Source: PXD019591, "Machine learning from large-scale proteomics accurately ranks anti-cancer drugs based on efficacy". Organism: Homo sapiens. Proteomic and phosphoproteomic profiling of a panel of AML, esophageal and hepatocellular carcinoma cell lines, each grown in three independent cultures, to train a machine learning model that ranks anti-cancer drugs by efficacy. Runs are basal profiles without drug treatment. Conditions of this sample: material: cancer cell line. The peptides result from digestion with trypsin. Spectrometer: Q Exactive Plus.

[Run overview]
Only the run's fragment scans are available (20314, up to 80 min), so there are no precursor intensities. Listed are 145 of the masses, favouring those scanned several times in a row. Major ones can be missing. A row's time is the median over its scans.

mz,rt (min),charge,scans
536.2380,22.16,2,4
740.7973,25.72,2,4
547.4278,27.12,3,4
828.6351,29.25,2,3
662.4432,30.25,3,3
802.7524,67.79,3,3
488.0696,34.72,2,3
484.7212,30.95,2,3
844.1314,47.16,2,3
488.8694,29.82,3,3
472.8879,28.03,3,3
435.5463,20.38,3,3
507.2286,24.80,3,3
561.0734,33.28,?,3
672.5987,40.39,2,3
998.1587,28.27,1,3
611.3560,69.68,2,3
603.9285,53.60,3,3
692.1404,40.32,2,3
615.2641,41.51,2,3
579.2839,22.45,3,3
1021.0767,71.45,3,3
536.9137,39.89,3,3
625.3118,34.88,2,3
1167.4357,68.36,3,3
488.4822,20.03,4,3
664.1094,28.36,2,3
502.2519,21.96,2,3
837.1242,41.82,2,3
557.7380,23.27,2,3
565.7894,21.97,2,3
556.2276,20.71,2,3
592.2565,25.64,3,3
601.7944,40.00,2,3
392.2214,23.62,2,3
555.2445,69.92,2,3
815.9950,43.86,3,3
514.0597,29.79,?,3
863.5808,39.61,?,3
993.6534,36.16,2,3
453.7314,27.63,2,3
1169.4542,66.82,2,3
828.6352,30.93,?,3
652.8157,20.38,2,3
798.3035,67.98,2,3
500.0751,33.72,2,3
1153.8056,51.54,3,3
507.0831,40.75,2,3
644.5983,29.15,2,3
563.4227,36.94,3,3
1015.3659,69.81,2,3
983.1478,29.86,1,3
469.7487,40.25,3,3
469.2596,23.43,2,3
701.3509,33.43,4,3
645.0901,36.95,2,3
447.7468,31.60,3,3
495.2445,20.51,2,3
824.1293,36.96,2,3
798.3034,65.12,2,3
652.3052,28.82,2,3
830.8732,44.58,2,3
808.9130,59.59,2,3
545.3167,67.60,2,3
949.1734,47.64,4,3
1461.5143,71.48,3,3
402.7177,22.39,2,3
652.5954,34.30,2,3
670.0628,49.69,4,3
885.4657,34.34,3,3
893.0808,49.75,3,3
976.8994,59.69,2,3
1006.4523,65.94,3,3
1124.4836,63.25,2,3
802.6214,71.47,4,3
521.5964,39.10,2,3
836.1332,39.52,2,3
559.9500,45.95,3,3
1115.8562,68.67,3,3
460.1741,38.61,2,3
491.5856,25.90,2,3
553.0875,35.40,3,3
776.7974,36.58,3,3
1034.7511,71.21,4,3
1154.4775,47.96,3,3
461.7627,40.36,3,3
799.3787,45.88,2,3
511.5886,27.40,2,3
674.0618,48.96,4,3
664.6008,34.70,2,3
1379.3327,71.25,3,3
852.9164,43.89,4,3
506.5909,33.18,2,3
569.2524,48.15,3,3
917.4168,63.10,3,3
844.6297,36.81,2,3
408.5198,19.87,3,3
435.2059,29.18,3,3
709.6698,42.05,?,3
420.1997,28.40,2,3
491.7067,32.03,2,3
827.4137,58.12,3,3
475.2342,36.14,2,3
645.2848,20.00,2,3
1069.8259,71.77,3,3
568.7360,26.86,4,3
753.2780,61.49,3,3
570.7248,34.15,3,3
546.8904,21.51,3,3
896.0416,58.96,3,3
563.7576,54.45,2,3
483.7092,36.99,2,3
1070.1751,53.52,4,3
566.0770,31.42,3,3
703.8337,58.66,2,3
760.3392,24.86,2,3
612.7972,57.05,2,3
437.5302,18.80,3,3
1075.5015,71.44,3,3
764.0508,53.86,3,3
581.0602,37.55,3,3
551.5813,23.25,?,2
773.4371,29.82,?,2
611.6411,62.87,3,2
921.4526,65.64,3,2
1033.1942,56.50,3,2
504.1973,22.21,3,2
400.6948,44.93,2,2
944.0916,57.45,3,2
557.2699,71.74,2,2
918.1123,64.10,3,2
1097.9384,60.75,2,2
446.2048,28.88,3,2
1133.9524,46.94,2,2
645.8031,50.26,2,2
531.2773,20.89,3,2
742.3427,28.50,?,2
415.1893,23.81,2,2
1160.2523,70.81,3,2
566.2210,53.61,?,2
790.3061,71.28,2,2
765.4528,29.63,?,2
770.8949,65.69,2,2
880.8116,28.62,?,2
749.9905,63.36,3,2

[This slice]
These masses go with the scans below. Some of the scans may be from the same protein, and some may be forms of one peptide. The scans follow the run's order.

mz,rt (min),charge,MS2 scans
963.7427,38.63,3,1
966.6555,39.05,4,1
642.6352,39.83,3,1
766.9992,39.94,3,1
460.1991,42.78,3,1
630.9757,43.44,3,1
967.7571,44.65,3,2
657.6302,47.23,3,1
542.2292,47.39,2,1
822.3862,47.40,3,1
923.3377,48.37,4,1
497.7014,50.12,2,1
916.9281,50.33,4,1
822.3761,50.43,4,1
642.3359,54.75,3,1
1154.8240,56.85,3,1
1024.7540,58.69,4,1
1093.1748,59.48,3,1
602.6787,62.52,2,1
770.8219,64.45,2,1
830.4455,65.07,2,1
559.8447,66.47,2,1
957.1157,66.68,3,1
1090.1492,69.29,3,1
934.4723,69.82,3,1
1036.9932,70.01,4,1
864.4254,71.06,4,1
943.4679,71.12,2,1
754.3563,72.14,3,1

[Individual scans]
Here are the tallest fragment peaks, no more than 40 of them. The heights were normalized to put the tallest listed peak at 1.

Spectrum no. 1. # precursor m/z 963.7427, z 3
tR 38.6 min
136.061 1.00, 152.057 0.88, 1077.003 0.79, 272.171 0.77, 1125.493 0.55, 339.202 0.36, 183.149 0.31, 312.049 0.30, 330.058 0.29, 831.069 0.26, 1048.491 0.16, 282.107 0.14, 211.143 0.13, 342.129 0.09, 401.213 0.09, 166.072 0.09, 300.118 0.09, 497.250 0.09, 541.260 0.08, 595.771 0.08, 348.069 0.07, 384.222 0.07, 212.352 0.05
Putative peptide: unknown

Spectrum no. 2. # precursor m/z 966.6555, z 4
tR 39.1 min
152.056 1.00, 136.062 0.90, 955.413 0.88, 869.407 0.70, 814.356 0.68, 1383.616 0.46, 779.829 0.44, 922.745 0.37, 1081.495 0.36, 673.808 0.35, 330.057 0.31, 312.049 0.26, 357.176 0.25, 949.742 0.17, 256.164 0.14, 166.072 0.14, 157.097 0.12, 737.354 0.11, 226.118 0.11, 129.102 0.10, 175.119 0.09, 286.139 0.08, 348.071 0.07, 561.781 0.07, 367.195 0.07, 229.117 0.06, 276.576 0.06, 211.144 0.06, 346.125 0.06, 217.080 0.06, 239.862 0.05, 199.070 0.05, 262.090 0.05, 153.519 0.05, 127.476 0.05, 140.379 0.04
Putative peptide: VGVEASEET(ph)PQTSSSSARPGTPS(ph)DHQSQEASQFER - unlikely; else VGVEASEETPQTSSSSARPGT(ph)PS(ph)DHQSQEASQFER - unlikely; else VGVEAS(ph)EETPQTSSSSARPGTPS(ph)DHQSQEASQFER - unlikely
The site of the modification is ambiguous.
Source protein: GRB10-interacting GYF protein 2 (GIGYF2, Q6Y7W6), if the peptide is right
Identified fragments under the best match:
a2 129.102
b2 157.097
y1 175.119
y3++ 226.118
b3 256.164
GVE internal 286.139
SEE internal 346.125
GVEA internal 357.176
b4-H2O 367.195
y11++ 673.808
y6 737.354
y14-H3PO4++ 814.356
y9 1081.495

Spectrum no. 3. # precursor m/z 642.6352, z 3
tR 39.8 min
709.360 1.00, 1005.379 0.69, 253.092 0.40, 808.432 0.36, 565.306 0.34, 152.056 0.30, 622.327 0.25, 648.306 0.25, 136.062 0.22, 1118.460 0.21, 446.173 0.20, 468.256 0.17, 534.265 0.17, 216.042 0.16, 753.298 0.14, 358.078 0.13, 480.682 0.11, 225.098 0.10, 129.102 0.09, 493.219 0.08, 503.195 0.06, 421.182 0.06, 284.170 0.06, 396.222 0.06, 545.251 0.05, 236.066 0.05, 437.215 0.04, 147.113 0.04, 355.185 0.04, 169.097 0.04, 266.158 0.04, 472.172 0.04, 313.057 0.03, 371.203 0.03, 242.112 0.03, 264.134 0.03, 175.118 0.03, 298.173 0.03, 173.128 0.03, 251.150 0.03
Putative peptide: DHPALNY(ph)NIVSGPPSHK - confident
Source protein: Serine palmitoyltransferase 1 (SPTLC1, O15269)
Identified fragments:
y1-H2O 129.102
y1 147.113
PA internal 169.097
imm Y(ph) 216.042
a2 225.098
SGP internal 242.112
b2 253.092
y2-H2O 266.158
y2 284.170
y7++ 355.185
NY(ph) internal 358.078
y3 371.203
PALN internal 396.222
b4 421.182
b7++ 446.173
y4 468.256
b8++ 503.195
b5 534.265
y5 565.306
y6 622.327
b6 648.306
y7 709.360
PALNY(ph)N internal 753.298
y8 808.432
b8 1005.379
b9 1118.460

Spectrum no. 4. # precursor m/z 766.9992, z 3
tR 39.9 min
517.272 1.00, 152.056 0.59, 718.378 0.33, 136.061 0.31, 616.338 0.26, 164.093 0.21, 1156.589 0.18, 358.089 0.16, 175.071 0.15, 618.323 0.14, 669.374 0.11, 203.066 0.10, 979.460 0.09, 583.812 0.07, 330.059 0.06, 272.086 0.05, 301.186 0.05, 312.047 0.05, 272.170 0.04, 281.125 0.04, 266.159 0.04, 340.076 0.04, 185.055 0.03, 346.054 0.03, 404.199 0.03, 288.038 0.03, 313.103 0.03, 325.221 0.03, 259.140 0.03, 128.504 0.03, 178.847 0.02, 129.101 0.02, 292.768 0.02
Putative peptide: DSSDSADGRAT(ph)PSENLVPSSAR - unlikely; else DSS(ph)DSADGRATPSENLVPSSAR - unlikely; else DSSDS(ph)ADGRATPSENLVPSSAR - unlikely
The site of the modification is ambiguous.
Source protein: Cleavage and polyadenylation specificity factor subunit 7 (CPSF7, Q8N684), if the peptide is right
Identified fragments under the best match:
a2 175.071
b2-H2O 185.055
b2 203.066
y5++ 259.140
b3-H2O 272.086
y5 517.272
y6 616.338
y11 1156.589

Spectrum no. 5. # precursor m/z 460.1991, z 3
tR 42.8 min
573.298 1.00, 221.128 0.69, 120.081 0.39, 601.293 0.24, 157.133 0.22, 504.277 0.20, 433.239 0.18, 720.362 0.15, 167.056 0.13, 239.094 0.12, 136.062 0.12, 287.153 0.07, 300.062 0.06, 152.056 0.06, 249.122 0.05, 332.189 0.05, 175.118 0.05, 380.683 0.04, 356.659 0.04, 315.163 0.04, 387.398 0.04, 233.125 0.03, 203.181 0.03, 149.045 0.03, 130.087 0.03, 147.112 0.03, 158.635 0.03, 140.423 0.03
Putative peptide: unknown

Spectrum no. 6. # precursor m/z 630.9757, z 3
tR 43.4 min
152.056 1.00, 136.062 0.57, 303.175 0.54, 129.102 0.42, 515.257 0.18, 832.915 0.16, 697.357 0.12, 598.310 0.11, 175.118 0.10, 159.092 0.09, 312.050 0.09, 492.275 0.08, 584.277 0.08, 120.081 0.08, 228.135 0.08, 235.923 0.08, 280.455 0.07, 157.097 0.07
Putative peptide: KPSGSPDLWKLS(ph)PDQR - probable
Source protein: Chromosome alignment-maintaining phosphoprotein 1 (CHAMP1, Q96JM3)
Identified fragments:
b3++ 157.097
imm W 159.092
y1 175.118
y2 303.175
y4 515.257
y5-H3PO4 584.277
precursor-H3PO4+++ 598.310
y6-H3PO4 697.357
y15-H3PO4++ 832.915

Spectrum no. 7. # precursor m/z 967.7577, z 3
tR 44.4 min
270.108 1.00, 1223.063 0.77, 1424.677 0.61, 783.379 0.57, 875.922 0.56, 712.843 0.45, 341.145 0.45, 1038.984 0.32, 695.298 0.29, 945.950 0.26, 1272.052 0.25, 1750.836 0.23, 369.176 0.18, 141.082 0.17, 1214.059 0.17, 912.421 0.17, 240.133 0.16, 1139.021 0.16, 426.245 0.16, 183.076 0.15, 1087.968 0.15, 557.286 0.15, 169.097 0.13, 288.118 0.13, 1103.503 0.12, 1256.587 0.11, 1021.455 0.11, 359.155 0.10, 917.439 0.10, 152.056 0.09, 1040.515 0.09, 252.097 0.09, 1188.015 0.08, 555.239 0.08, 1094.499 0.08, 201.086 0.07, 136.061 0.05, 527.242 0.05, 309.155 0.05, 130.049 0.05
Putative peptide: (ac)-SASAPAAEGEGT(ph)PTQPASEKEPEMPGPR - confident
Source protein: Protein DEK (DEK, P35659)
Identified fragments:
b1 130.049
AP internal 169.097
b2-H2O 183.076
b2 201.086
APA internal 240.133
b3-H2O 270.108
b3 288.118
b4-H2O 341.145
b4 359.155
PAAE internal 369.176
y4 426.245
b6 527.242
PAAEGE internal 555.239
y5 557.286
y13++ 712.843
y7 783.379
y16++ 875.922
y8 912.421
y17-H3PO4++ 917.439
y18-H3PO4++ 945.950
y20-H3PO4++ 1038.984
y9 1040.515
y20++ 1087.968
y21-H3PO4++ 1103.503
y22-H3PO4++ 1139.021
y22++ 1188.015
y24-H3PO4++ 1223.063
y11 1256.587
y24++ 1272.052
y13 1424.677
y16 1750.836

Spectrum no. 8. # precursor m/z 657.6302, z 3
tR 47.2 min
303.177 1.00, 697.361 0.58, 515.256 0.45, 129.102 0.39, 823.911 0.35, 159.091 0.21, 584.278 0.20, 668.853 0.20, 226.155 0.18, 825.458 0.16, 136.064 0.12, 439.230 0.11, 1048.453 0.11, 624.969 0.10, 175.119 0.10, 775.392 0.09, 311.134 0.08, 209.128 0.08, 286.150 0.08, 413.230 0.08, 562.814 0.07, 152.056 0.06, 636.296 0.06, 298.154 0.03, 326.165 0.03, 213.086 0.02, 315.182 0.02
Compared with scan 6, this peptide measures about 79.96 Da heavier. Shared peaks include that scan's y1, y2 and y4.
Putative peptide: KPSGS(ph)PDLWKLS(ph)PDQR - likely; else KPS(ph)GSPDLWKLS(ph)PDQR - unlikely
The site of the modification is ambiguous.
Source protein: Chromosome alignment-maintaining phosphoprotein 1 (CHAMP1, Q96JM3)
Identified fragments under the best match:
imm W 159.091
y1 175.119
b2-NH3 209.128
PD internal 213.086
b2 226.155
y2-NH3 286.150
y2 303.177
WK internal 315.182
y7-H3PO4++ 413.230
b5-H3PO4 439.230
y4 515.256
y9-H3PO4++ 562.814
y5-H3PO4 584.278
precursor-H3PO4+++ 624.969
y11-H3PO4++ 668.853
y6-H3PO4 697.361
y7-H3PO4 825.458
b9 1048.453

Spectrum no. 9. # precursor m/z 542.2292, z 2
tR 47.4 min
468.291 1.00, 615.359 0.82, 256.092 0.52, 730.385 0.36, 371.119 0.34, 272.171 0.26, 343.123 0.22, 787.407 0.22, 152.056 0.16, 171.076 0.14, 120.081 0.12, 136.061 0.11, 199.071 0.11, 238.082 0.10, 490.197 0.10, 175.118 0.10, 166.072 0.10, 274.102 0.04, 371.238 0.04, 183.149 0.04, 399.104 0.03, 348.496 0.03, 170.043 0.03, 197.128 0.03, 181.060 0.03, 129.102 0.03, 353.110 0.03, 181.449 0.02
Putative peptide: S(ph)EGDFPVPR - confident
Source protein: T-cell activation Rho GTPase-activating protein (TAGAP, Q8N103)
Identified fragments:
imm F 120.081
y1 175.118
PV internal 197.128
b2-H3PO4 199.071
b3-H3PO4 256.092
y2 272.171
b4-H3PO4 371.119
y3 371.238
y4 468.291
y5 615.359
y6 730.385
y7 787.407

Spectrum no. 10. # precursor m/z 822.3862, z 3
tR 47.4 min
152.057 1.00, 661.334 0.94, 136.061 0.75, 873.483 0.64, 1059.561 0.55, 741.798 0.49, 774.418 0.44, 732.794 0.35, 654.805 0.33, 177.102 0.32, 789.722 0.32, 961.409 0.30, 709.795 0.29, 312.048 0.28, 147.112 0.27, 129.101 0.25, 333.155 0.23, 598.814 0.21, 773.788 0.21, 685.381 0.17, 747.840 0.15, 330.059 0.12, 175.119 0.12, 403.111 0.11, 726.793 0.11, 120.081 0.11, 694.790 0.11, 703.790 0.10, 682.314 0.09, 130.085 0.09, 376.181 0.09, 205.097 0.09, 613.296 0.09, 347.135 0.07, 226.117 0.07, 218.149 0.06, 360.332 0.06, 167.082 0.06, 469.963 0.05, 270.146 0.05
Putative peptide: LSSESHHGGS(ph)PIHWVLPAGMSAK - possible; else LS(ph)SESHHGGSPIHWVLPAGMSAK - unlikely; else LSS(ph)ESHHGGSPIHWVLPAGMSAK - unlikely; else LSSES(ph)HHGGSPIHWVLPAGMSAK - unlikely
The site of the modification is ambiguous.
Source protein: YTH domain-containing protein 1 (YTHDC1, Q96MU7)
Identified fragments under the best match:
y1-H2O 129.101
y1-NH3 130.085
y1 147.112
y2 218.149
PAG internal 226.117
b3-H2O 270.146
AGMS internal 347.135
y11++ 598.814
b13-H3PO4++ 654.805
y7 661.334
b13-H2O++ 694.790
b13++ 703.790
b14-H3PO4++ 747.840
y8 774.418
precursor-H3PO4+++ 789.722
y9 873.483
b10-H3PO4 961.409
y10 1059.561

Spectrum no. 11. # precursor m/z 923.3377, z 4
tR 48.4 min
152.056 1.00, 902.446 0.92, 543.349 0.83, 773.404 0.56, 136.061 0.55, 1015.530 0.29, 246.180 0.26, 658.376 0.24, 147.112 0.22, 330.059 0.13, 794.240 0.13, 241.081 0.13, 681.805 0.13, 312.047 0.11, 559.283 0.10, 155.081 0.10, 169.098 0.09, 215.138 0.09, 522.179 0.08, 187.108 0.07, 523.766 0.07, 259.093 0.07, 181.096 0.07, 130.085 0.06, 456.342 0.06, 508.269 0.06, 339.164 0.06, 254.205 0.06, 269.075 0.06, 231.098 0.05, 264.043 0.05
Putative peptide: VDEEDS(ph)DEESHHDEMS(ph)EQEEELEDDPTVVK - unlikely; else VDEEDSDEES(ph)HHDEMS(ph)EQEEELEDDPTVVK - unlikely; else VDEEDS(ph)DEES(ph)HHDEMSEQEEELEDDPTVVK - unlikely
The site of the modification is ambiguous.
Source protein: Mitochondrial transcription rescue factor 1 (MTRES1, Q9P0P8), if the peptide is right
Identified fragments under the best match:
y1-NH3 130.085
y1 147.112
a2 187.108
y4-NH3++ 215.138
EE-CO internal 231.098
EE-H2O internal 241.081
y2 246.180
EE internal 259.093
y9++ 508.269
y5 543.349
y6 658.376
y7 773.404
y8 902.446
y9 1015.530

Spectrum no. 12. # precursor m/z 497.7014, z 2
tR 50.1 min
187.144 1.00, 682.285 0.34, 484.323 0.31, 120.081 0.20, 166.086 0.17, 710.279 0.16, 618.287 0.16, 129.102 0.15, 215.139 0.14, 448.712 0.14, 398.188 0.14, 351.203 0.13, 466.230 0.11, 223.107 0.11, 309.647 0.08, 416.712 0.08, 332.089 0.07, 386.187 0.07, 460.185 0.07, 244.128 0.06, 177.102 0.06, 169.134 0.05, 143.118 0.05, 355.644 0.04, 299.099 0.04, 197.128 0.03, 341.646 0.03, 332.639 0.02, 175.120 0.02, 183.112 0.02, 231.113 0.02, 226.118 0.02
Putative peptide: TLS(ph)M(ox)DKGF - confident
Source protein: ATP-dependent 6-phosphofructokinase, liver type (PFKL, P17858)
Identified fragments:
imm F 120.081
y1 166.086
a2 187.144
b2-H2O 197.128
b2 215.139
y2 223.107
DK internal 244.128
y6-H3PO4++ 341.646
y3 351.203
y7-H3PO4++ 398.188
precursor-H3PO4++ 448.712
y4 466.230
y6-H3PO4 682.285

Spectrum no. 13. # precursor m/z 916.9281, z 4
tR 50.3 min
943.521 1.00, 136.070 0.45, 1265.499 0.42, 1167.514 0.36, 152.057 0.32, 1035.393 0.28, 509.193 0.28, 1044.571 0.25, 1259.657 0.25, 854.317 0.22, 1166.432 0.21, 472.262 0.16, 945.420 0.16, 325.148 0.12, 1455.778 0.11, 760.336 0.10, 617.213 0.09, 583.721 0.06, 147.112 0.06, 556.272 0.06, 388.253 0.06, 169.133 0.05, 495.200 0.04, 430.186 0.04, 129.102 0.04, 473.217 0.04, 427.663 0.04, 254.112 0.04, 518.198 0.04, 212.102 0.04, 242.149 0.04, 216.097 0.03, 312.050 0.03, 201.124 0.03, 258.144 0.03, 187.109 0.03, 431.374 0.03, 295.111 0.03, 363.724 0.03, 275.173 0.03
Putative peptide: SHT(ph)PNPASYMVPSSASTSVNNPVSQTPSSGQVIQK - likely; else S(ph)HTPNPASYMVPSSASTSVNNPVSQTPSSGQVIQK - unlikely
The site of the modification is ambiguous.
Source protein: PAN2-PAN3 deadenylation complex subunit PAN3 (PAN3, Q58A45)
Identified fragments under the best match:
y1-H2O 129.102
y1 147.112
SV internal 187.109
PN internal 212.102
SQ internal 216.097
IQ internal 242.149
y2-NH3 258.144
y2 275.173
YM internal 295.111
y3 388.253
b8-H2O++ 427.663
y9++ 472.262
b9-H2O++ 509.193
b9++ 518.198
PSSGQV internal 556.272
b10++ 583.721
b5 617.213
b8-H2O 854.317
y9 943.521
b9 1035.393
y10 1044.571
b10 1166.432
b11-H3PO4 1167.514
y12 1259.657
b11 1265.499
y14 1455.778

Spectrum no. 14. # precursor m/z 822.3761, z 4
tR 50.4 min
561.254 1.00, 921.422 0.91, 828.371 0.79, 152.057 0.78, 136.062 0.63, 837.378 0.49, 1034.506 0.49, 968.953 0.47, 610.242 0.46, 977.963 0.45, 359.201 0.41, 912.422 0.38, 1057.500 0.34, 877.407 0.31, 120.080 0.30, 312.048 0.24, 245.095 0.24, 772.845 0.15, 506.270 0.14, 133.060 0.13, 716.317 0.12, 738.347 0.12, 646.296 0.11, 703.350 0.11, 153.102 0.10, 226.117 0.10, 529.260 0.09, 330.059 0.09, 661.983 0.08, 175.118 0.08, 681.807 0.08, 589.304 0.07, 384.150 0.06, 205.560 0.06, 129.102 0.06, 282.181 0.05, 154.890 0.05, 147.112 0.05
Putative peptide: ENDEDDVHQRPLPQPALLPM(ox)SSNT(ph)FPSR - likely; else ENDEDDVHQRPLPQPALLPM(ox)S(ph)SNTFPSR - unlikely; else ENDEDDVHQRPLPQPALLPM(ox)SS(ph)NTFPSR - unlikely
The site of the modification is ambiguous.
Source protein: Lymphocyte cytosolic protein 2 (LCP2, Q13094)
Identified fragments under the best match:
imm F 120.080
y1 175.118
PQ internal 226.117
PM(ox) internal 245.095
PAL internal 282.181
y3 359.201
y4 506.270
y10-H3PO4++ 561.254
y5-H3PO4 589.304
y10++ 610.242
y6-H3PO4 703.350
b14-H2O++ 828.371
b14++ 837.378
y8-H3PO4 877.407
b16-H2O++ 912.422
b16++ 921.422
b17-H2O++ 968.953
b17++ 977.963
b18++ 1034.506

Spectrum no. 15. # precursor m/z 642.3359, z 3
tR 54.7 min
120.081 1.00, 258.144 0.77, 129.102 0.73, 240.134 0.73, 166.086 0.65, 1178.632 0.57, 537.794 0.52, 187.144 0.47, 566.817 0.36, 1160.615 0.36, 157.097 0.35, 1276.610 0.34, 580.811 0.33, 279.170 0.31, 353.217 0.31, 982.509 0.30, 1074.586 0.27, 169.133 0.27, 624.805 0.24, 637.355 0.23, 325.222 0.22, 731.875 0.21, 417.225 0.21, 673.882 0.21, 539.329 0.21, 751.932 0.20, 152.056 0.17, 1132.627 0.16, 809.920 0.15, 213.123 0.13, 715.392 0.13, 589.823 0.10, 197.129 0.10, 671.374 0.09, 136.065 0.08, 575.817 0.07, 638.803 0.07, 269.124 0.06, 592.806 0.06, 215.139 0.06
Putative peptide: no confident match

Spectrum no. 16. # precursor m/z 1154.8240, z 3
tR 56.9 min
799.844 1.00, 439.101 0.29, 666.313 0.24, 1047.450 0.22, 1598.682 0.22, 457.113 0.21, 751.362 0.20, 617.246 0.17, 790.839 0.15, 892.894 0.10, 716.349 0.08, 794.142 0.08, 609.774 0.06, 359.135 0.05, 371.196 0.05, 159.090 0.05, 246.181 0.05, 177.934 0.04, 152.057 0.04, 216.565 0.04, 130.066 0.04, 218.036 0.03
Putative peptide: SPTTS(ph)PIYHNGQDLSWPGPANDSTLEAQY(ph)R - unlikely; else S(ph)PTTSPIYHNGQDLSWPGPANDSTLEAQY(ph)R - unlikely
The site of the modification is ambiguous.
Source protein: Docking protein 3 (DOK3, Q7L591), if the peptide is right
Identified fragments under the best match:
imm W 159.090
y4 617.246
y14-H2O++ 790.839
y14++ 799.844
y15++ 892.894
y8 1047.450
y14 1598.682

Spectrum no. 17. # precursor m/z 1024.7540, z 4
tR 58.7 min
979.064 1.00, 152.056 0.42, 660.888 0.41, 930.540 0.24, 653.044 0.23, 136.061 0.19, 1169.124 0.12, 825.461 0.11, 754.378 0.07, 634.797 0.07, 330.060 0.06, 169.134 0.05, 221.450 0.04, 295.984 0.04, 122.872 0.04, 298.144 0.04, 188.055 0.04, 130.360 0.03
Putative peptide: RGPLS(ph)QN(deam)GSFGPSPVSGGEC(cam)SPPLTVEPPVRPLSATLNR - possible
Source protein: Transport and Golgi organization protein 1 homolog (MIA3, Q5JRA6), if the peptide is right
Identified fragments:
b13-H3PO4++ 634.797
y18+++ 653.044
y12++ 660.888
y15++ 825.461
y17++ 930.540
y18++ 979.064

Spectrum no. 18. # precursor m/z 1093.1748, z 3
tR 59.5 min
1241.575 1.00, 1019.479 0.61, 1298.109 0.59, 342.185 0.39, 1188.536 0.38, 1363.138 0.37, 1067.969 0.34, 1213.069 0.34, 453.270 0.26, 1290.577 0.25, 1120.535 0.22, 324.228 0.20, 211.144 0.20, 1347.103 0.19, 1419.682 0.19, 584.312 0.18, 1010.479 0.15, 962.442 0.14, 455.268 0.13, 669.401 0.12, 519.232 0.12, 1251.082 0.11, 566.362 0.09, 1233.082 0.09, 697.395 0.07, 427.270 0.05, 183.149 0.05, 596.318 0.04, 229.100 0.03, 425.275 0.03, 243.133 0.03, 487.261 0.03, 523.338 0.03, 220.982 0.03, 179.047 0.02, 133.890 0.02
Putative peptide: MPLLELGGETTPPLSTERS(ph)PEAVGSEC(cam)PSR - likely; else MPLLELGGETTPPLS(ph)TERSPEAVGSEC(cam)PSR - unlikely; else MPLLELGGETTPPLST(ph)ERSPEAVGSEC(cam)PSR - unlikely
The site of the modification is ambiguous.
Source protein: Beta/gamma crystallin domain-containing protein 1 (CRYBG1, Q9Y4K1)
Identified fragments under the best match:
b2 229.100
PLL internal 324.228
b3 342.185
PLLE internal 453.270
b4 455.268
y4 519.232
b5 584.312
a6 669.401
b6 697.395
y9 962.442
y19-H3PO4++ 1019.479
y21-H3PO4++ 1120.535
y11 1188.536
y26-H3PO4++ 1363.138
y27-H3PO4++ 1419.682

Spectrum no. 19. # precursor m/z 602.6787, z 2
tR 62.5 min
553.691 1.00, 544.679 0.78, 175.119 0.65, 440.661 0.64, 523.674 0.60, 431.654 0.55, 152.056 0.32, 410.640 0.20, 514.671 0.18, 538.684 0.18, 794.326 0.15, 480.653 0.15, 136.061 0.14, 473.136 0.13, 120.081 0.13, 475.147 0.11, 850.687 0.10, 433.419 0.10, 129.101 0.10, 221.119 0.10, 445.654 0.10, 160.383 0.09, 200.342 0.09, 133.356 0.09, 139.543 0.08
Putative peptide: unidentified

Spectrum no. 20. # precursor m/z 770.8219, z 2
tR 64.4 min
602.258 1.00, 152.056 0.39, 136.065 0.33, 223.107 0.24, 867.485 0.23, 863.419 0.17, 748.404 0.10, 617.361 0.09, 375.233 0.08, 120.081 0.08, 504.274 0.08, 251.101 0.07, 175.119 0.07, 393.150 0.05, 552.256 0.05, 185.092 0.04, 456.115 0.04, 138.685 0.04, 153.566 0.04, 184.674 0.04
Putative peptide: SYSPY(ph)DMLESIR - likely; else SYS(ph)PYDMLESIR - unlikely
The site of the modification is ambiguous.
Source protein: Annexin A2 (ANXA2, P07355) (or a close relative)
Identified fragments under the best match:
y1 175.119
SP internal 185.092
a2 223.107
b2 251.101
y3 375.233
PY(ph)D internal 456.115
y4 504.274
y9++ 602.258
y5 617.361
y6 748.404
y7 863.419

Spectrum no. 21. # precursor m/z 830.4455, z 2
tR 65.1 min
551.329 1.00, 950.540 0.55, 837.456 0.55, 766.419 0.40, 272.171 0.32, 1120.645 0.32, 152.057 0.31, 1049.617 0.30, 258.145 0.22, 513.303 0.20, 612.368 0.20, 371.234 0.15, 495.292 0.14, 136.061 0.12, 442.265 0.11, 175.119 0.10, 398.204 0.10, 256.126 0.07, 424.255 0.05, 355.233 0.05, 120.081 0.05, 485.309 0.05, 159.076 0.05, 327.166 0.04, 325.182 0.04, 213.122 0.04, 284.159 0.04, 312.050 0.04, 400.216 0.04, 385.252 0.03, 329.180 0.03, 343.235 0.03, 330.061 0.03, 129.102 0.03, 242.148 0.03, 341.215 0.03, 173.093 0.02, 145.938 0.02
Putative peptide: TGVLAAVLASQPS(ph)IPR - confident
Source protein: RalBP1-associated Eps domain-containing protein 1 (REPS1, Q96D71)
Identified fragments:
b2 159.076
y1 175.119
AAV internal 242.148
b3 258.145
y2 272.171
GVLA internal 341.215
VLAA internal 355.233
y3 385.252
LASQ internal 400.216
b5-H2O 424.255
b5 442.265
a6 485.309
b6-H2O 495.292
b6 513.303
y5-H3PO4 551.329
b7 612.368
y7-H3PO4 766.419
y8-H3PO4 837.456
y9-H3PO4 950.540
y10-H3PO4 1049.617
y11-H3PO4 1120.645

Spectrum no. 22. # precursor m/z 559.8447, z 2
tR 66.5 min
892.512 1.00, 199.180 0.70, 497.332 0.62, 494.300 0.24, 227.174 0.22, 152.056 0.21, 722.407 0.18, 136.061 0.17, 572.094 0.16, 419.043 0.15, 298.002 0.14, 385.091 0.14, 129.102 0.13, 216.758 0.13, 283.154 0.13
Putative peptide: ILGLLDAYLK - probable
Source protein: Elongation factor 1-gamma (EEF1G, P26641)
Identified fragments:
y1-H2O 129.102
a2 199.180
b2 227.174
y4 494.300
y6 722.407
y8 892.512

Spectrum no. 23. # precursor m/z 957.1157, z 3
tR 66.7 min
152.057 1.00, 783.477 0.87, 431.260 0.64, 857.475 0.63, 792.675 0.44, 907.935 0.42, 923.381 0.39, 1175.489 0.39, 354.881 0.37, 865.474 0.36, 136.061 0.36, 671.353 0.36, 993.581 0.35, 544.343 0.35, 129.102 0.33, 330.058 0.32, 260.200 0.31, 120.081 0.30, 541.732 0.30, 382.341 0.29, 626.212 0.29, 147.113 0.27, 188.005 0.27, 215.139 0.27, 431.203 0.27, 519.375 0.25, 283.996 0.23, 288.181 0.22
Putative peptide: ITNDAREDEMEENLTQVGS(ph)ILGNLK - probable
Source protein: Synaptosomal-associated protein 23 (SNAP23, O00161)
Identified fragments:
y1-H2O 129.102
y1 147.113
b2 215.139
y2 260.200
y4 431.260
y5 544.343
b6 671.353
y8-H3PO4 783.477
b10 1175.489

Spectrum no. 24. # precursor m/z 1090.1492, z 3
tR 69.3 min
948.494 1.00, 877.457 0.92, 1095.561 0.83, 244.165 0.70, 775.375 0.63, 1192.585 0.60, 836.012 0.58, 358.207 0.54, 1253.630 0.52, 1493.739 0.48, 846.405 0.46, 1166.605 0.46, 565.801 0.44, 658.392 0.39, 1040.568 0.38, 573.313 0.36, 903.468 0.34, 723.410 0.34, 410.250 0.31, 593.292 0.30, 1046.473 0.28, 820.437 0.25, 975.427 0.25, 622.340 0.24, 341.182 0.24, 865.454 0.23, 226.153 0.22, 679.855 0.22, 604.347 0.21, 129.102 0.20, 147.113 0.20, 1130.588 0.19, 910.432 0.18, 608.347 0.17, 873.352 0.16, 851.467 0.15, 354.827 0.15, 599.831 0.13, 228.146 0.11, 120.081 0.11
Putative peptide: ARLS(ph)YSDKNLIDSMDQSAFAGFS(ph)FVNPK - probable
Source protein: Protein kinase C delta type (PRKCD, Q05655)
Identified fragments:
imm F 120.081
y1-H2O 129.102
y1 147.113
b2 228.146
y2 244.165
y3-NH3 341.182
y3 358.207
b4-H3PO4 410.250
b10-H3PO4++ 565.801
b5-H3PO4 573.313
y5 604.347
b11-H3PO4++ 622.340
b12-H3PO4++ 679.855
b7-H3PO4 775.375
y7-H3PO4 820.437
b15-H3PO4++ 846.405
b7 873.352
y8-H3PO4 877.457
b8-H3PO4 903.468
b16-H3PO4++ 910.432
y9-H3PO4 948.494
y8 975.427
y9 1046.473
y10-H3PO4 1095.561
b10-H3PO4 1130.588
y11-H3PO4 1166.605
y12-H3PO4 1253.630

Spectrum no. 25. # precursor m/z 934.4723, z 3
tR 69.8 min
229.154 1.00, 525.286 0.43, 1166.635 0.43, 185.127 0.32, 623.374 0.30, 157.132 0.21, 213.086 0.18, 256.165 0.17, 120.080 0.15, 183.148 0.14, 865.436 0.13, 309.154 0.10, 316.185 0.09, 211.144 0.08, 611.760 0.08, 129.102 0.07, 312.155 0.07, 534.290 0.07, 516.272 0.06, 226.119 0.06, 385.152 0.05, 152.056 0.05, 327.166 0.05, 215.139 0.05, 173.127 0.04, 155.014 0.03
Putative peptide: unknown

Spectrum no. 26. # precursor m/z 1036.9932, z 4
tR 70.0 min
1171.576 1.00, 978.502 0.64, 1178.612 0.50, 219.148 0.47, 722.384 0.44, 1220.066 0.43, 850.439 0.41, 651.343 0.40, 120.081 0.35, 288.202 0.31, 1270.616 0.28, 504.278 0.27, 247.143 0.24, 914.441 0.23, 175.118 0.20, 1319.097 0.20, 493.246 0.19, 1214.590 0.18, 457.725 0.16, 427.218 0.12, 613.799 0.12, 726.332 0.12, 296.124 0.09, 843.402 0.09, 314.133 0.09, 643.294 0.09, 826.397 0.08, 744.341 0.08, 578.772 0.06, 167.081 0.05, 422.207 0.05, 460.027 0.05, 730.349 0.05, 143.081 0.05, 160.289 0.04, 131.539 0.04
Putative peptide: VFPSEITDTVAASTAQSPGMNLSHSAS(ph)SLSLQQAFSELR - unlikely; else VFPSEITDTVAASTAQSPGMNLSHS(ph)ASSLSLQQAFSELR - unlikely; else VFPSEITDTVAASTAQSPGMNLS(ph)HSASSLSLQQAFSELR - unlikely; else VFPSEITDTVAASTAQSPGMNLSHSASS(ph)LSLQQAFSELR - unlikely
The site of the modification is ambiguous.
Source protein: Serine/threonine-protein kinase WNK1 (WNK1, Q9H4A3), if the peptide is right
Identified fragments under the best match:
imm F 120.081
AA internal 143.081
y1 175.118
a2 219.148
b2 247.143
y2 288.202
PSE-H2O internal 296.124
PSE internal 314.133
PSEI internal 427.218
y4 504.278
y17+++ 643.294
y5 651.343
y6 722.384
y15-H2O++ 843.402
y7 850.439
y8 978.502
y22-H3PO4++ 1171.576
y10 1178.612
y24-H2O++ 1319.097

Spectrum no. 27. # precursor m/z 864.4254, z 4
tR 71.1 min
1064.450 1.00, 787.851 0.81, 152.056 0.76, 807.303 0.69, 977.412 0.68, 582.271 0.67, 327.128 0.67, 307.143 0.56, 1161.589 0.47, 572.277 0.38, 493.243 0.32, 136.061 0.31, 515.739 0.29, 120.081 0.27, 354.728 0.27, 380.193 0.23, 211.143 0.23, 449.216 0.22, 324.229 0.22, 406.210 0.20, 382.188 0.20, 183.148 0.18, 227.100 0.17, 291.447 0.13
Putative peptide: MHLAEPGPQSLPLLLGPEPNDLASGLY(ph)ASVC(cam)K - probable
Source protein: Docking protein 3 (DOK3, Q7L591)
Identified fragments:
LP-CO internal 183.148
LP internal 211.143
EP internal 227.100
y2 307.143
LPL internal 324.229
PND internal 327.128
PGPQ internal 380.193
b3 382.188
y3 406.210
y4 493.243
b10-H2O++ 515.739
b11-H2O++ 572.277
b5 582.271
y14++ 787.851
y6 807.303
y8 977.412
y9 1064.450
b11 1161.589

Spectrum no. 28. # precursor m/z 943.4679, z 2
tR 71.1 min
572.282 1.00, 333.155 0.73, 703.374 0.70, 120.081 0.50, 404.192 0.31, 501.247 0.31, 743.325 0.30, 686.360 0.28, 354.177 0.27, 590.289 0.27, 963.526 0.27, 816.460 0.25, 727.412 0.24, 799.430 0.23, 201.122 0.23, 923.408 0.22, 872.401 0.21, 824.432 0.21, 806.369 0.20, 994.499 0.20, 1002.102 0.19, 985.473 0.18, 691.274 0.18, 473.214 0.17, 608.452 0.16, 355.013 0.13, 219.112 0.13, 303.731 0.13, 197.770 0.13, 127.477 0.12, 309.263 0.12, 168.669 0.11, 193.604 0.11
Putative peptide: NAFASVILFGTNNSSSISG - probable
Source protein: Elongation factor 1-gamma (EEF1G, P26641)
Identified fragments:
imm F 120.081
SI internal 201.122
AF internal 219.112
b3 333.155
b4 404.192
b5-H2O 473.214
b6-H2O 572.282
b6 590.289
b7 703.374
b8-NH3 799.430
b8 816.460
y10 923.408
b9 963.526

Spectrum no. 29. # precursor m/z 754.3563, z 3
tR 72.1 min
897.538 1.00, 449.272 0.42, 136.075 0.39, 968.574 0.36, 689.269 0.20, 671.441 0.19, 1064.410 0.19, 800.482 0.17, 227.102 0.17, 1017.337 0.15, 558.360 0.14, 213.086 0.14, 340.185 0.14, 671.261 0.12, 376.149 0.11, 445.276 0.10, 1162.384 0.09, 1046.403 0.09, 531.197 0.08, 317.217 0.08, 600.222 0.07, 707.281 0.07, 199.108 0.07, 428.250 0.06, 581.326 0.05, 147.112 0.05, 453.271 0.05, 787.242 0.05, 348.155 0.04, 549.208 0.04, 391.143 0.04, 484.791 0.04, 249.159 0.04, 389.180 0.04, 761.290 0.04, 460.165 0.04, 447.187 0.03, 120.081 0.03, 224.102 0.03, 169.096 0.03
Putative peptide: AS(ph)TFC(cam)GTPDYIAPEILQGLK - possible; else AST(ph)FC(cam)GTPDYIAPEILQGLK - unlikely; else ASTFC(cam)GT(ph)PDYIAPEILQGLK - unlikely
The site of the modification is ambiguous.
Source protein: Protein kinase C delta type (PRKCD, Q05655)
Identified fragments under the best match:
imm F 120.081
imm Y 136.075
y1 147.112
AP internal 169.096
TP internal 199.108
PD internal 213.086
PE internal 227.102
y3 317.217
PEI internal 340.185
PDY internal 376.149
b4-H3PO4 389.180
y4-NH3 428.250
y4 445.276
y8++ 449.272
PEIL internal 453.271
y9++ 484.791
b5-H3PO4 549.208
y5 558.360
PEILQ internal 581.326
y6 671.441
b7-H3PO4 707.281
b7-H2O 787.242
y7 800.482
y8 897.538
y9 968.574
b9 1017.337
b10-H2O 1162.384

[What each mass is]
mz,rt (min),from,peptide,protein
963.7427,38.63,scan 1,no label,-
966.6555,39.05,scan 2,VGVEASEET(ph)PQTSSSSARPGTPS(ph)DHQSQEASQFER (only a guess),"GIGYF2, if the peptide is right"
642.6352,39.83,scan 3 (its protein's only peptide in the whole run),DHPALNY(ph)NIVSGPPSHK,SPTLC1 (rests on one peptide)
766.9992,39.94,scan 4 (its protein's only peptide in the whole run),DSSDSADGRAT(ph)PSENLVPSSAR (only a guess),"CPSF7, if the peptide is right (rests on one peptide)"
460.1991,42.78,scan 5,no label,-
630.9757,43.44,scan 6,KPSGSPDLWKLS(ph)PDQR,CHAMP1
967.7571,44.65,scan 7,(ac)-SASAPAAEGEGT(ph)PTQPASEKEPEMPGPR,DEK
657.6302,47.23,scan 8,KPSGS(ph)PDLWKLS(ph)PDQR (site uncertain),CHAMP1
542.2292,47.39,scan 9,S(ph)EGDFPVPR,TAGAP
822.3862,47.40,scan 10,LSSESHHGGS(ph)PIHWVLPAGMSAK (site uncertain),YTHDC1
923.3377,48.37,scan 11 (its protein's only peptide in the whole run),VDEEDS(ph)DEESHHDEMS(ph)EQEEELEDDPTVVK (only a guess),"MTRES1, if the peptide is right (rests on one peptide)"
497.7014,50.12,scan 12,TLS(ph)M(ox)DKGF,PFKL
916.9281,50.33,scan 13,SHT(ph)PNPASYMVPSSASTSVNNPVSQTPSSGQVIQK (site uncertain),PAN3
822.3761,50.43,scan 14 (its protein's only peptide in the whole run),ENDEDDVHQRPLPQPALLPM(ox)SSNT(ph)FPSR (site uncertain),LCP2 (rests on one peptide)
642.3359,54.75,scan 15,no label,-
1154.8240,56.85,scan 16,SPTTS(ph)PIYHNGQDLSWPGPANDSTLEAQY(ph)R (only a guess),"DOK3, if the peptide is right"
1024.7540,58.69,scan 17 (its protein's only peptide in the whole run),RGPLS(ph)QN(deam)GSFGPSPVSGGEC(cam)SPPLTVEPPVRPLSATLNR (uncertain),"MIA3, if the peptide is right (rests on one peptide)"
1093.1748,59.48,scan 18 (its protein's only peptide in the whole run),MPLLELGGETTPPLSTERS(ph)PEAVGSEC(cam)PSR (site uncertain),CRYBG1 (rests on one peptide)
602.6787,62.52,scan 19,no label,-
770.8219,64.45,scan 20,SYSPY(ph)DMLESIR (site uncertain),ANXA2 (or a close relative)
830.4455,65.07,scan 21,TGVLAAVLASQPS(ph)IPR,REPS1
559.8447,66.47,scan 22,ILGLLDAYLK,EEF1G
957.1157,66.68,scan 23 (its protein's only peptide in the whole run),ITNDAREDEMEENLTQVGS(ph)ILGNLK,SNAP23 (rests on one peptide)
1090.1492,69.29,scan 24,ARLS(ph)YSDKNLIDSMDQSAFAGFS(ph)FVNPK,PRKCD
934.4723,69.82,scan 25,no label,-
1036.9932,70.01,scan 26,VFPSEITDTVAASTAQSPGMNLSHSAS(ph)SLSLQQAFSELR (only a guess),"WNK1, if the peptide is right"
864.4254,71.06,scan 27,MHLAEPGPQSLPLLLGPEPNDLASGLY(ph)ASVC(cam)K,DOK3
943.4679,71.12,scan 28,NAFASVILFGTNNSSSISG,EEF1G
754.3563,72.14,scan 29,AS(ph)TFC(cam)GTPDYIAPEILQGLK (site uncertain),PRKCD

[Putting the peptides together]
- Scans 22 and 28: 2 peptides of Elongation factor 1-gamma (EEF1G, P26641). These scans cover residues 138-147 and 355-373 of its 437 residues.
- Scans 24 and 29: 2 peptides of Protein kinase C delta type (PRKCD, Q05655). These scans cover residues 505-524 and 642-669 of its 676 residues.